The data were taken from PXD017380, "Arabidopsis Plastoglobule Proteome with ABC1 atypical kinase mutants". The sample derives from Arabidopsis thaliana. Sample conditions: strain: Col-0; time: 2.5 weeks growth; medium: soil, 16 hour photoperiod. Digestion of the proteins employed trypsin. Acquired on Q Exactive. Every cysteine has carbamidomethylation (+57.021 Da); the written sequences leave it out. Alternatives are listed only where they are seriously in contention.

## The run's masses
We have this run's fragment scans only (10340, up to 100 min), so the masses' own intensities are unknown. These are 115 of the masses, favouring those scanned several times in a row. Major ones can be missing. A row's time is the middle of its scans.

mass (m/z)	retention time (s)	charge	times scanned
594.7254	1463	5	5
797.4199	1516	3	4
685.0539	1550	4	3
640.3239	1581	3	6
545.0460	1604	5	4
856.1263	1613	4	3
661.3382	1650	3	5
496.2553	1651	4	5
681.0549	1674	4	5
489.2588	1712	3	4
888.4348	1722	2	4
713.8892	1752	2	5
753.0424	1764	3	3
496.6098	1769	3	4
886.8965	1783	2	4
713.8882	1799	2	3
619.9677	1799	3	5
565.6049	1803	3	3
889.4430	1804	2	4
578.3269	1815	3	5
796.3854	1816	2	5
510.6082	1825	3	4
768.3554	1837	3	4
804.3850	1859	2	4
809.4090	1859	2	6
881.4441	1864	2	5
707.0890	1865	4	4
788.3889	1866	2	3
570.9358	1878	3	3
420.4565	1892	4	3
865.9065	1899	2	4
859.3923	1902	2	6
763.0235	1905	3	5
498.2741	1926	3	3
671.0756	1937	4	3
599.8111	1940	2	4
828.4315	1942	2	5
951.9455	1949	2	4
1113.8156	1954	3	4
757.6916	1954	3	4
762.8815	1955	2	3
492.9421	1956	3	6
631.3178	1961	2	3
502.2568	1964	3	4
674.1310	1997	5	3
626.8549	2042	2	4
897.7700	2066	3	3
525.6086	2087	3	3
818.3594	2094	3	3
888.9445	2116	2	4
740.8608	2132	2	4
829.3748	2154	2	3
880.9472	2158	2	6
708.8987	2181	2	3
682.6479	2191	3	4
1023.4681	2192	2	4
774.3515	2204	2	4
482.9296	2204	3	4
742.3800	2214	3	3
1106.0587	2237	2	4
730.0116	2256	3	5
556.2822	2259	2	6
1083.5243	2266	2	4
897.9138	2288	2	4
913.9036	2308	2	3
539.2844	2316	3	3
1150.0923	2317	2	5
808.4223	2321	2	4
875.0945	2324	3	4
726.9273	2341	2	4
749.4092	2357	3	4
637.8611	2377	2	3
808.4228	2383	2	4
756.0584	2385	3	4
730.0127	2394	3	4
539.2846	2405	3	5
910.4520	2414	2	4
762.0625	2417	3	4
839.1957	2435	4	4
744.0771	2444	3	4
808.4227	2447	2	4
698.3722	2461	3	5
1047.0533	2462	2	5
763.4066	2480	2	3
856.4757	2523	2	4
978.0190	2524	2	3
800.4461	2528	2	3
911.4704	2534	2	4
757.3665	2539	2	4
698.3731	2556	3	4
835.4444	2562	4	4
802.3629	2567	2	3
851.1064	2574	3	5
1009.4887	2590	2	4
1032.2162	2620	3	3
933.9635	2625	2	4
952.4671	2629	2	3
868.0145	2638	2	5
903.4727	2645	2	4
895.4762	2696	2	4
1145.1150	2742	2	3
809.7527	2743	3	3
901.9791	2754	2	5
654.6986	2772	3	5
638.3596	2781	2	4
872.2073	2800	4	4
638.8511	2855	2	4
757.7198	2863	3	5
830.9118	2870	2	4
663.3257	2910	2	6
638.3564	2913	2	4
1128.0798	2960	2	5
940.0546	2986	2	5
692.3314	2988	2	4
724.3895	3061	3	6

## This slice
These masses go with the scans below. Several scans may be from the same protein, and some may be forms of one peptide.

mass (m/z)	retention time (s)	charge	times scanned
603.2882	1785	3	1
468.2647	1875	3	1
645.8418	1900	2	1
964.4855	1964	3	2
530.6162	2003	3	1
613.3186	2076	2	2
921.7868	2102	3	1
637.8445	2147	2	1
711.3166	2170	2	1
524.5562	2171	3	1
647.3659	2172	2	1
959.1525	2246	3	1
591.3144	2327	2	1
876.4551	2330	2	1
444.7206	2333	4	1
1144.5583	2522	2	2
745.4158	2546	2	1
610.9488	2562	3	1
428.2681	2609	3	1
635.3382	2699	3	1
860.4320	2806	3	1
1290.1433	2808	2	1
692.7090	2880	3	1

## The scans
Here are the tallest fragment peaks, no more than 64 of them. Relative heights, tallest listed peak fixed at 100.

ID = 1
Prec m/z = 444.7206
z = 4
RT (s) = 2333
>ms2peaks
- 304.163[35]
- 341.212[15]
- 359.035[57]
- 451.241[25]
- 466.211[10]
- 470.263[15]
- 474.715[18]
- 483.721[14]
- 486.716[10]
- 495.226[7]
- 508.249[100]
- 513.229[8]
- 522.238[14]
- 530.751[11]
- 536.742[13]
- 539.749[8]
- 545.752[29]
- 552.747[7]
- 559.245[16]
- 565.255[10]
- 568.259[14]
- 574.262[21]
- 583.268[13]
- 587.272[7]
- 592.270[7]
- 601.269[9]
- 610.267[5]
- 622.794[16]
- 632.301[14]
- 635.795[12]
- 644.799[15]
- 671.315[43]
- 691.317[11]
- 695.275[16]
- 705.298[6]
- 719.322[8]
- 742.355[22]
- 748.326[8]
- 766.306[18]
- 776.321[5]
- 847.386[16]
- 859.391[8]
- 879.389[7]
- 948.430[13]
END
Sequence: no confident match

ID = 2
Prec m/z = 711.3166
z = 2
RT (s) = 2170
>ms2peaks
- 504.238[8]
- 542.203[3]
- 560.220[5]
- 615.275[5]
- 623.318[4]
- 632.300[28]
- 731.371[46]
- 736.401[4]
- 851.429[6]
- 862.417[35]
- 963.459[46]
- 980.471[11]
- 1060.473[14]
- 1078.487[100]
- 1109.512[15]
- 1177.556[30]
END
Sequence: DEVDTMVQEAER
Certainty: 99%
Not ruled out: none in contention
Protein: Heat shock 70 kDa protein 7, chloroplastic (HSP70-7, Q9LTX9)
Fragment annotation: y4 at 504.238, b5 at 560.220, y5-NH3 at 615.275, y5 at 632.300, y6 at 731.371, y7 at 862.417, y8 at 963.459, y9-H2O at 1060.473, y9 at 1078.487, y10 at 1177.556

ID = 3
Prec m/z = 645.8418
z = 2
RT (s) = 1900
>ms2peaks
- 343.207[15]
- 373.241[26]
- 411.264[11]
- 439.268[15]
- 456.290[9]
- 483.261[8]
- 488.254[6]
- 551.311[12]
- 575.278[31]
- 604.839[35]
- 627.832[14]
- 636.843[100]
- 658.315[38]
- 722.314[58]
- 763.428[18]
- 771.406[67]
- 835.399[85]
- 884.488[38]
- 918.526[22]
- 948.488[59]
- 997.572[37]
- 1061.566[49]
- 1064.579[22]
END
Sequence: QTLLLM(+15.99)SDTPR
Certainty: 99%
Not ruled out: none in contention
Protein: Putative ion channel POLLUX-like 1 (At5g02940, Q8VZM7)
Fragment annotation: b4 at 456.290, y4 at 488.254, y5 at 575.278, prec-H2O(2+) at 636.843, y6-CH4SO at 658.315, y6 at 722.314, y7-CH4SO at 771.406, y7 at 835.399, y8-CH4SO at 884.488, y8 at 948.488, y9-CH4SO at 997.572, y9 at 1061.566

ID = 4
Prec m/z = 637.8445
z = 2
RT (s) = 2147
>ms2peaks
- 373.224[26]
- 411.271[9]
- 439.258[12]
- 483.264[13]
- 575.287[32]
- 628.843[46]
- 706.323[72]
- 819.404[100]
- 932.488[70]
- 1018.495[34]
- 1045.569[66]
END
Relative to scan 3, this peptide measures about 15.99 Da lighter. Shared peaks include that scan's y5. Moved by the same mass: that scan's y6 to 706.323, y7 to 819.404, y8 to 932.488, y9 to 1045.569.
Sequence: QTLLLMSDTPR
Certainty: 99%
Not ruled out: none in contention
Protein: Putative ion channel POLLUX-like 1 (At5g02940, Q8VZM7)
Fragment annotation: y3 at 373.224, b4-NH3 at 439.258, y5 at 575.287, prec-H2O(2+) at 628.843, y6 at 706.323, y7 at 819.404, y8 at 932.488, y9 at 1045.569

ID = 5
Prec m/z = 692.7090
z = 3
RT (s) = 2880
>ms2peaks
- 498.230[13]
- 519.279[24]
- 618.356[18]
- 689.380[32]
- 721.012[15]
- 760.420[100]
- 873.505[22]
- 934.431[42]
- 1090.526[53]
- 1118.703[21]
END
Sequence: LPFDAGFEGVGLIAAVGESVK
Certainty: 90%
Not ruled out: none in contention
Protein: hypothetical protein (AT9943_LOCUS3462, A0A7G2E2S3)
Fragment annotation: y5 at 519.279, y7 at 689.380, y8 at 760.420, y9 at 873.505, b9 at 934.431, b11 at 1090.526

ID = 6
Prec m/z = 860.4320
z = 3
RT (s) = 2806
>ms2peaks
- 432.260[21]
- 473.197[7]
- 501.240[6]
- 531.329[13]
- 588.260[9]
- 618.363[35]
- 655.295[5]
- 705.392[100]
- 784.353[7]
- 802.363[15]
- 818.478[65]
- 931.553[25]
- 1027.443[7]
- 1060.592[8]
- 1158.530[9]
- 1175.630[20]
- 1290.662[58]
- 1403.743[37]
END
Sequence: DSVGSAADVSSSILDDELLSSVSAVR
Certainty: 90%
Not ruled out: none in contention
Protein: Uncharacterized protein F15H21.10 (F15H21.10, Q9C7W6)
Fragment annotation: y4 at 432.260, y5 at 531.329, b7 at 588.260, y6 at 618.363, y7 at 705.392, b9-H2O at 784.353, b9 at 802.363, y8 at 818.478, y9 at 931.553, y10 at 1060.592, b13-H2O at 1158.530, y11 at 1175.630, y12 at 1290.662, y13 at 1403.743

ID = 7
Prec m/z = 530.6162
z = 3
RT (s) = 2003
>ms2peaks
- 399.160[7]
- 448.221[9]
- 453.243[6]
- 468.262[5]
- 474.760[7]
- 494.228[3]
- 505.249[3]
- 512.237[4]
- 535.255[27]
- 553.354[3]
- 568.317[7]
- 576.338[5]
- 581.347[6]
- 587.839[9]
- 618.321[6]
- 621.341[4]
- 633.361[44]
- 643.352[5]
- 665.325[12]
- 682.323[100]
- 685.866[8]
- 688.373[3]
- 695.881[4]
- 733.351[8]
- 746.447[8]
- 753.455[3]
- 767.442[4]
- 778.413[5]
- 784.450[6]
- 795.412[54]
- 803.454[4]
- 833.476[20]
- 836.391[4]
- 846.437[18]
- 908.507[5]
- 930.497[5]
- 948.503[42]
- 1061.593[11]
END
Sequence: DVKPQNIIFSEGSR
Certainty: 90%
Not ruled out: none in contention
Protein: Serine/threonine-protein kinase STN7, chloroplastic (STN7, Q9S713)
Fragment annotation: y4 at 448.221, int(KPQN) at 468.262, y5 at 535.255, b5 at 568.317, y6 at 682.323, y12(2+) at 688.373, b7-NH3 at 778.413, y7 at 795.412

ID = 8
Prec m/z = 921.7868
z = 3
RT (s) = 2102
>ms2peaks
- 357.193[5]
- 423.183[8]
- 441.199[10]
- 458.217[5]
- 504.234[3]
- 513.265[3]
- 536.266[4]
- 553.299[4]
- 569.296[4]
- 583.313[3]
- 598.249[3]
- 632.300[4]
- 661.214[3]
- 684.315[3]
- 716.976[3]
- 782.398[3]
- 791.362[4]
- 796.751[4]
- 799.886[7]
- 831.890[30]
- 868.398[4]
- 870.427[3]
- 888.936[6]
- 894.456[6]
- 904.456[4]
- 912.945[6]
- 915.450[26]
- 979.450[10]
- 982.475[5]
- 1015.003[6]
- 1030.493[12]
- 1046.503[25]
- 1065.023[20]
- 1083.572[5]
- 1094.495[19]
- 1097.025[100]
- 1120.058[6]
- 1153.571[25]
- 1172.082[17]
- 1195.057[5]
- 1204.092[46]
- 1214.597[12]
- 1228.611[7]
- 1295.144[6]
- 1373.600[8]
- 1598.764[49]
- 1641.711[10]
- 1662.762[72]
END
Sequence: QDITITGASTLPKDEVDTM(+15.99)VQEAER
Certainty: 90%
Not ruled out: none in contention
Protein: Heat shock 70 kDa protein 7, chloroplastic (HSP70-7, Q9LTX9)
Fragment annotation: y3-H2O at 357.193, b4-NH3 at 441.199, b4 at 458.217, y4 at 504.234, b5-H2O at 553.299, int(PKDEV) at 569.296, y5 at 632.300, b8-H2O at 782.398, y14-CH4SO(2+) at 799.886, y14(2+) at 831.890, b9-NH3 at 870.427, y8-CH4SO at 915.450, y8 at 979.450, y17(2+) at 982.475, y19(2+) at 1046.503, y20-CH4SO(2+) at 1065.023, b11-H2O at 1083.572, y9 at 1094.495, y20(2+) at 1097.025, y21(2+) at 1153.571, b22(2+) at 1195.057, y22(2+) at 1204.092, y14-CH4SO at 1598.764, y14 at 1662.762

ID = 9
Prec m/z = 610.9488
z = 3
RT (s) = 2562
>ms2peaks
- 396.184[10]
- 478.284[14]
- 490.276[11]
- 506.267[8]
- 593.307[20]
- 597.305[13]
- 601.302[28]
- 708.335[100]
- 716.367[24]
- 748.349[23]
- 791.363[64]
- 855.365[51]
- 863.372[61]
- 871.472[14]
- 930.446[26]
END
Sequence: DEKDLFDIM(+15.99)DDW(+3.99)LR
Certainty: 40%
Not ruled out: none in contention
Protein: Photosystem II D2 protein (psbD, P56761), if the peptide is right
Fragment annotation: y3 at 478.284, y4 at 593.307, y5 at 708.335, b6 at 748.349, y6 at 855.365, b7 at 863.372

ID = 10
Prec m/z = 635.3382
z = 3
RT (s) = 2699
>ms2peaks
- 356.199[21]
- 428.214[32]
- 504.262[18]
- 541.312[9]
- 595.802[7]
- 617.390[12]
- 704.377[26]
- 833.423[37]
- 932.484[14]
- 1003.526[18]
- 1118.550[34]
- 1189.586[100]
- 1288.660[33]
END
Sequence: FIGLNAVADAVEYLHSGK
Certainty: 90%
Not ruled out: none in contention
Protein: hypothetical protein (AT9943_LOCUS3462, A0A7G2E2S3)
Fragment annotation: y5 at 541.312, y6 at 704.377, y7 at 833.423, y8 at 932.484, y9 at 1003.526, y10 at 1118.550, y11 at 1189.586, y12 at 1288.660

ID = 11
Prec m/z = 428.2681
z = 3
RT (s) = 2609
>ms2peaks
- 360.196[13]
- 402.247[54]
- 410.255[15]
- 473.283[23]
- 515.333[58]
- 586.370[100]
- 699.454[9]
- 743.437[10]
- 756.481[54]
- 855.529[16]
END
Sequence: SALGVVGLALNLR
Certainty: 99%
Not ruled out: none in contention
Protein: Photosystem II D2 protein (psbD, P56761)
Fragment annotation: y3 at 402.247, y4 at 515.333, y5 at 586.370, y6 at 699.454, y7 at 756.481

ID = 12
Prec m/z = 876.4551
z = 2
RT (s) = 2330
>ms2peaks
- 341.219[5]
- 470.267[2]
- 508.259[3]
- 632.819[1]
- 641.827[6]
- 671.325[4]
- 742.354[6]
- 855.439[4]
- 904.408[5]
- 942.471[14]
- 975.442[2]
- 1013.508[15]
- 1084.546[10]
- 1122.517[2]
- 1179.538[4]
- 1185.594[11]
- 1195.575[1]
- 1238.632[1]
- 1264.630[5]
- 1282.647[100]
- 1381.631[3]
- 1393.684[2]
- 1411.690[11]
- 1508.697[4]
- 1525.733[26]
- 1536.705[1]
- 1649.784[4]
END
Sequence: IINEPTAASLAYGFER
Certainty: 99%
Not ruled out: none in contention
Protein: Heat shock 70 kDa protein 7, chloroplastic (HSP70-7, Q9LTX9)
Fragment annotation: b3 at 341.219, b4 at 470.267, y12-H2O(2+) at 632.819, y12(2+) at 641.827, y6 at 742.354, y7 at 855.439, y8 at 942.471, y9 at 1013.508, y10 at 1084.546, y11 at 1185.594, y12-H2O at 1264.630, y12 at 1282.647, y13-H2O at 1393.684, y13 at 1411.690, y14-NH3 at 1508.697, y14 at 1525.733

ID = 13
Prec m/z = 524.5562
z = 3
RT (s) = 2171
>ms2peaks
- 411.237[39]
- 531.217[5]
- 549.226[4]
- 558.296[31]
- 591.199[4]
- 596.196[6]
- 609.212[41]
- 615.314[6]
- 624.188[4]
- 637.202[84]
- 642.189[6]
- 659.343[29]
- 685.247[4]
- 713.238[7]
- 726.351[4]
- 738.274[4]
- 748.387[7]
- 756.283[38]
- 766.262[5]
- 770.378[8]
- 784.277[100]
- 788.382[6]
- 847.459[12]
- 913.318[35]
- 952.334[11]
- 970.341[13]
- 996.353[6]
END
Sequence: AAEDPEFETFYTK + an aluminium ion in place of three protons (+23.958 Da) (site open)
Certainty: 40%
Not ruled out: none in contention
Protein: Photosystem II D2 protein (psbD, P56761), if the peptide is right
Fragment annotation: y4 at 558.296, a6 at 609.212, b6 at 637.202, y5 at 659.343, a7 at 756.283, b7-H2O at 766.262, y6-H2O at 770.378, b7 at 784.277, y6 at 788.382, b8 at 913.318, b9-H2O at 996.353

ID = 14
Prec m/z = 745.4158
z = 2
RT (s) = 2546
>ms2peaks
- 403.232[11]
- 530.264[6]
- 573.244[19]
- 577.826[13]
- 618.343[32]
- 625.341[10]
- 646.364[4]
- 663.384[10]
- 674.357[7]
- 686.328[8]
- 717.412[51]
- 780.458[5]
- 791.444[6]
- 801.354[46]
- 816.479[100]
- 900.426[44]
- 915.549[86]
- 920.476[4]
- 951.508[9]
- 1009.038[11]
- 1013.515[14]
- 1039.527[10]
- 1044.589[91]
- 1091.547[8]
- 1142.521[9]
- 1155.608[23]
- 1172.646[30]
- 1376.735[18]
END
Sequence: LGFQEVVVCGILR
Certainty: 50%
Not ruled out: LGFQEVVVCGLLR [50%]
Mass alone cannot separate the I and L versions.
Protein: Putative ion channel POLLUX-like 1 (At5g02940, Q8VZM7) (or a close relative)
Fragment annotation (first sequence): y10-H2O(2+) at 577.826, y5 at 618.343, b6 at 674.357, y6 at 717.412, y7 at 816.479, y8 at 915.549, y9 at 1044.589, y10-NH3 at 1155.608, y10 at 1172.646, y12 at 1376.735

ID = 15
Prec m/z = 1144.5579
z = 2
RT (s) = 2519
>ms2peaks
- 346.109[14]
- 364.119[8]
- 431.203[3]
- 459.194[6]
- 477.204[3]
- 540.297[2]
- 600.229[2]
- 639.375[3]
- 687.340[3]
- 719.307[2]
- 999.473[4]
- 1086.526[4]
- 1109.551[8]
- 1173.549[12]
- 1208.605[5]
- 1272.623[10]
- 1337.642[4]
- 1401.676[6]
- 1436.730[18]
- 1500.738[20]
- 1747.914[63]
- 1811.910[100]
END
Sequence: M(+15.99)ESIPTIVEVSSSNM(+15.99)YDLLK
Certainty: 90%
Not ruled out: none in contention
Protein: Putative ion channel POLLUX-like 1 (At5g02940, Q8VZM7)
Fragment annotation: b3-H2O at 346.109, b3 at 364.119, b4-H2O at 459.194, b4 at 477.204, int(PTIVEV) at 639.375, y8 at 999.473, y9 at 1086.526, y10-CH4SO at 1109.551, y10 at 1173.549, y11 at 1272.623, y12 at 1401.676, y13-CH4SO at 1436.730, y13 at 1500.738, y16-CH4SO at 1747.914, y16 at 1811.910

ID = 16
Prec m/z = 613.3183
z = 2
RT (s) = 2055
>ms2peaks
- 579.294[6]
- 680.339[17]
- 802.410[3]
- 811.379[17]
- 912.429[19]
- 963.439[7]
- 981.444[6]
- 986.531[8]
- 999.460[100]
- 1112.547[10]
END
Sequence: LLSTMTEQFR
Certainty: 99%
Not ruled out: none in contention
Protein: Putative ion channel POLLUX-like 1 (At5g02940, Q8VZM7) (or a close relative)
Fragment annotation: y4 at 579.294, y5 at 680.339, y6 at 811.379, y7 at 912.429, y8-H2O at 981.444, y8 at 999.460, y9 at 1112.547

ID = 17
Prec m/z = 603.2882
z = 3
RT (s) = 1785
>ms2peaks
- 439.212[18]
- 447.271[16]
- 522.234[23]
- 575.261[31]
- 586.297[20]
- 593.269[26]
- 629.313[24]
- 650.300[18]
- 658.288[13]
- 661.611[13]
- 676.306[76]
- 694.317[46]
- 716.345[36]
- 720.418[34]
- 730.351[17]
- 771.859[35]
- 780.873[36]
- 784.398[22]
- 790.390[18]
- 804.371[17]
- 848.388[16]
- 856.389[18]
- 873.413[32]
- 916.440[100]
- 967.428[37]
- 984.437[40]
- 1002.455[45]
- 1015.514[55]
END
Sequence: not identified

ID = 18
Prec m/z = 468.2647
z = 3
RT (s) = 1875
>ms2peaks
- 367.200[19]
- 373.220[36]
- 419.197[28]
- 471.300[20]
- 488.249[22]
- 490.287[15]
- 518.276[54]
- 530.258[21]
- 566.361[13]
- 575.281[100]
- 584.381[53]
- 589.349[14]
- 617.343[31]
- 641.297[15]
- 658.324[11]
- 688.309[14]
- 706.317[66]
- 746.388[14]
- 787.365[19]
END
Against scan 4, this peptide measures about 128.10 Da heavier. The peaks in common include that scan's y3, y5 and y6.
Sequence: KQTLLLMSDTPR
Certainty: 99%
Not ruled out: none in contention
Protein: Putative ion channel POLLUX-like 1 (At5g02940, Q8VZM7)
Fragment annotation: y3 at 373.220, b4 at 471.300, y4 at 488.249, b5-H2O at 566.361, y5 at 575.281, b5 at 584.381, y6-H2O at 688.309, y6 at 706.317
Likely co-fragmented peptide: FRDVVEQYYGK, charge 3, m/z 468.57; its peaks: y3 at 367.200, b4 at 518.276, b5 at 617.343, y5 at 658.324, b6 at 746.388, y6 at 787.365

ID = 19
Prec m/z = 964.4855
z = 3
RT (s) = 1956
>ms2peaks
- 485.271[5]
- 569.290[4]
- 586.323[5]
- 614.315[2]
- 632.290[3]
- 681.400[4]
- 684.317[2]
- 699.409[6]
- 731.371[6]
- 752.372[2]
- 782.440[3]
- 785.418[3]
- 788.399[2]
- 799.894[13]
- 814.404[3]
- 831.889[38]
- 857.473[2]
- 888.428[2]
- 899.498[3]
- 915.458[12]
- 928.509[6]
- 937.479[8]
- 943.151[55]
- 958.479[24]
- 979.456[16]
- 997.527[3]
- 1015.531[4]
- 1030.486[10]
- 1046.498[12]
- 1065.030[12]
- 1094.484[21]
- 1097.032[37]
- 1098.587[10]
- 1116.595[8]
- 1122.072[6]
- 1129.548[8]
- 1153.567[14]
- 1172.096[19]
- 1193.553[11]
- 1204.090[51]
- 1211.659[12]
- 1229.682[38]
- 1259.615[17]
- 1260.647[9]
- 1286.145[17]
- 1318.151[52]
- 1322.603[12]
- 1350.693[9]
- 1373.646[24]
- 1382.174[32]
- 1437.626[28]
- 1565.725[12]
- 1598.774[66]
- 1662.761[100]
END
Against scan 8, the neutral mass is about 128.10 Da heavier. Recurring here: scan 8's y8, y9, y14, y14(2+), y19(2+), y20(2+), y21(2+) and y22(2+). Shifted by that mass: that scan's b4 to 586.323 (b5 here).
Sequence: KQDITITGASTLPKDEVDTM(+15.99)VQEAER
Certainty: 99%
Not ruled out: none in contention
Protein: Heat shock 70 kDa protein 7, chloroplastic (HSP70-7, Q9LTX9)
Fragment annotation: b4 at 485.271, b5-NH3 at 569.290, b5 at 586.323, y5 at 632.290, b6-H2O at 681.400, b6 at 699.409, y6 at 731.371, b7-H2O at 782.440, b15(2+) at 785.418, y14-CH4SO(2+) at 799.894, y7-CH4SO at 814.404, y14(2+) at 831.889, b8 at 857.473, y15(2+) at 888.428, b17(2+) at 899.498, y8-CH4SO at 915.458, b9 at 928.509, prec-CH4SO(3+) at 943.151, prec-H2O(3+) at 958.479, y8 at 979.456, b10-H2O at 997.527, b10 at 1015.531, y9-CH4SO at 1030.486, y19(2+) at 1046.498, y20-CH4SO(2+) at 1065.030, y9 at 1094.484, y20(2+) at 1097.032, b11-H2O at 1098.587, b11 at 1116.595, b21-NH3(2+) at 1122.072, y10-CH4SO at 1129.548, y21(2+) at 1153.567, y22-CH4SO(2+) at 1172.096, y10 at 1193.553, y22(2+) at 1204.090, b12-H2O at 1211.659, b12 at 1229.682, y23(2+) at 1260.647, b24-NH3(2+) at 1286.145, y24(2+) at 1318.151, y11 at 1322.603, y25-NH3(2+) at 1373.646, y25(2+) at 1382.174, y12 at 1437.626, y13 at 1565.725, y14-CH4SO at 1598.774, y14 at 1662.761

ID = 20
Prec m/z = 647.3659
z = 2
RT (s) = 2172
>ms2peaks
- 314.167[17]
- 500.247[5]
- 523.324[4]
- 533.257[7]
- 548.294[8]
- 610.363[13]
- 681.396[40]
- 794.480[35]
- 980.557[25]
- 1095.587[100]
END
Sequence: VVDWLASTFKK
Certainty: 99%
Not ruled out: none in contention
Protein: Heat shock 70 kDa protein 7, chloroplastic (HSP70-7, Q9LTX9)
Fragment annotation: b3 at 314.167, b4 at 500.247, y4 at 523.324, y9(2+) at 548.294, y5 at 610.363, y6 at 681.396, y7 at 794.480, y8 at 980.557, y9 at 1095.587

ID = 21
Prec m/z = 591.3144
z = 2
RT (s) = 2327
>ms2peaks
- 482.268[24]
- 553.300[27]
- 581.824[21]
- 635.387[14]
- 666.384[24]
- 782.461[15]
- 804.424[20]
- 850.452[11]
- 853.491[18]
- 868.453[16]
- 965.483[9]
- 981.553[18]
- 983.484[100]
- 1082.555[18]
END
Sequence: VVDW(+15.99)LASTFK
Certainty: 90%
Not ruled out: none in contention
Protein: Heat shock 70 kDa protein 7, chloroplastic (HSP70-7, Q9LTX9)
Fragment annotation: y5 at 553.300, y6 at 666.384, y7-H2O at 850.452, y7 at 868.453, y8-H2O at 965.483, y8 at 983.484, y9 at 1082.555

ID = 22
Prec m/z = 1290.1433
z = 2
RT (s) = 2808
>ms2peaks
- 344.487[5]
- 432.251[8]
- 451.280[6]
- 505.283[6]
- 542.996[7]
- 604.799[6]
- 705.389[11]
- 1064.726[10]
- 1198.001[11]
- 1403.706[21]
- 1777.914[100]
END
Sequence: DSVGSAADVSSSILDDELLSSVSAVR
Certainty: 60%
Not ruled out: none in contention
Protein: Uncharacterized protein F15H21.10 (F15H21.10, Q9C7W6), if the peptide is right
Fragment annotation: y4 at 432.251, y7 at 705.389, y17 at 1777.914

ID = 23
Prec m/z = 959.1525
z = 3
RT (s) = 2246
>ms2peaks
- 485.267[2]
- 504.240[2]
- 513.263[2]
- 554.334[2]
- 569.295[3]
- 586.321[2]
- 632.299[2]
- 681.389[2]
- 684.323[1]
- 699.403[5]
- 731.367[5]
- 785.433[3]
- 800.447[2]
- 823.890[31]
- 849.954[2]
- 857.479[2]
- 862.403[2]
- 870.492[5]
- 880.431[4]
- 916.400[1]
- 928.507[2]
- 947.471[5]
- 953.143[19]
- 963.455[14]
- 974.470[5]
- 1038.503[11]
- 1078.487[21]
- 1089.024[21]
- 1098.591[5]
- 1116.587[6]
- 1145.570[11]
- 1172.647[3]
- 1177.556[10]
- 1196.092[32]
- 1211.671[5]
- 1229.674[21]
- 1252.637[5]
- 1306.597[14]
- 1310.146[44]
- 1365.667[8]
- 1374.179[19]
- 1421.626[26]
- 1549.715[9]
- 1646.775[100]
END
Relative to scan 19, the neutral mass is about 16.00 Da lighter. The peaks in common include that scan's b6, b8, b9, b11, b12, b15(2+), y5 and y6. Moved by the same mass: that scan's y8 to 963.455, y9 to 1078.487, y10 to 1177.556, y11 to 1306.597, y12 to 1421.626.
Sequence: KQDITITGASTLPKDEVDTMVQEAER
Certainty: 99%
Not ruled out: none in contention
Protein: Heat shock 70 kDa protein 7, chloroplastic (HSP70-7, Q9LTX9)
Fragment annotation: b4 at 485.267, y4 at 504.240, b5-NH3 at 569.295, b5 at 586.321, y5 at 632.299, b6-H2O at 681.389, int(PKDEVD) at 684.323, b6 at 699.403, y6 at 731.367, b15(2+) at 785.433, b7 at 800.447, y14(2+) at 823.890, b16(2+) at 849.954, b8 at 857.479, y7 at 862.403, y15(2+) at 880.431, b9 at 928.507, prec-H2O(3+) at 953.143, y8 at 963.455, y17(2+) at 974.470, y19(2+) at 1038.503, y9 at 1078.487, y20(2+) at 1089.024, b11-H2O at 1098.591, b11 at 1116.587, y21(2+) at 1145.570, y10 at 1177.556, y22(2+) at 1196.092, b12-H2O at 1211.671, b12 at 1229.674, y23(2+) at 1252.637, y11 at 1306.597, y24(2+) at 1310.146, y25-NH3(2+) at 1365.667, y25(2+) at 1374.179, y12 at 1421.626, y13 at 1549.715, y14 at 1646.775

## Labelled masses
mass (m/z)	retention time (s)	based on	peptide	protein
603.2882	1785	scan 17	unknown	-
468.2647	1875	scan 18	KQTLLLMSDTPR	At5g02940
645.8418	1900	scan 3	QTLLLM(+15.99)SDTPR	At5g02940
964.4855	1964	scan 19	KQDITITGASTLPKDEVDTM(+15.99)VQEAER	HSP70-7
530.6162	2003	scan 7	DVKPQNIIFSEGSR	STN7
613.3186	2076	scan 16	LLSTMTEQFR	At5g02940 (or a close relative)
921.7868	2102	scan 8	QDITITGASTLPKDEVDTM(+15.99)VQEAER	HSP70-7
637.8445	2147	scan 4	QTLLLMSDTPR	At5g02940
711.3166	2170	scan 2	DEVDTMVQEAER	HSP70-7
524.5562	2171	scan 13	AAEDPEFETFYTK + an aluminium ion in place of three protons (+23.958 Da) (site open) (only a guess)	psbD, if the peptide is right
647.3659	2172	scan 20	VVDWLASTFKK	HSP70-7
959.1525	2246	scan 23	KQDITITGASTLPKDEVDTMVQEAER	HSP70-7
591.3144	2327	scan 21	VVDW(+15.99)LASTFK	HSP70-7
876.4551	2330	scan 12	IINEPTAASLAYGFER	HSP70-7
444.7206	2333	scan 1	unknown	-
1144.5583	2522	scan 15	M(+15.99)ESIPTIVEVSSSNM(+15.99)YDLLK	At5g02940
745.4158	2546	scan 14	LGFQEVVVCGILR (I or L uncertain)	At5g02940 (or a close relative)
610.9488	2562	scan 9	DEKDLFDIM(+15.99)DDW(+3.99)LR (only a guess)	psbD, if the peptide is right
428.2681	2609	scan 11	SALGVVGLALNLR	psbD
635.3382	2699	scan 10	FIGLNAVADAVEYLHSGK	hypothetical protein (A0A7G2E2S3)
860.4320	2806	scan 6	DSVGSAADVSSSILDDELLSSVSAVR	F15H21.10
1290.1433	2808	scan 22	DSVGSAADVSSSILDDELLSSVSAVR (uncertain)	F15H21.10, if the peptide is right
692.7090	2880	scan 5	LPFDAGFEGVGLIAAVGESVK	hypothetical protein (A0A7G2E2S3)

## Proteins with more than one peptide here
- Scans 2, 8, 12, 19, 20, 21 and 23: 6 peptides of Heat shock 70 kDa protein 7, chloroplastic (HSP70-7, Q9LTX9). These scans cover residues 244-259, 307-317 and 567-592 of its 718 residues.
- Scans 3, 4, 14, 15, 16 and 18: 5 peptides of Putative ion channel POLLUX-like 1 (At5g02940, Q8VZM7). These scans cover residues 232-241, 294-305, 377-396 and 456-468 of its 813 residues. 2 of the peptides could also come from a close relative.
- Scans 5 and 10: 2 peptides of hypothetical protein (AT9943_LOCUS3462, A0A7G2E2S3). These scans cover residues 374-394 and 618-635 of its 655 residues.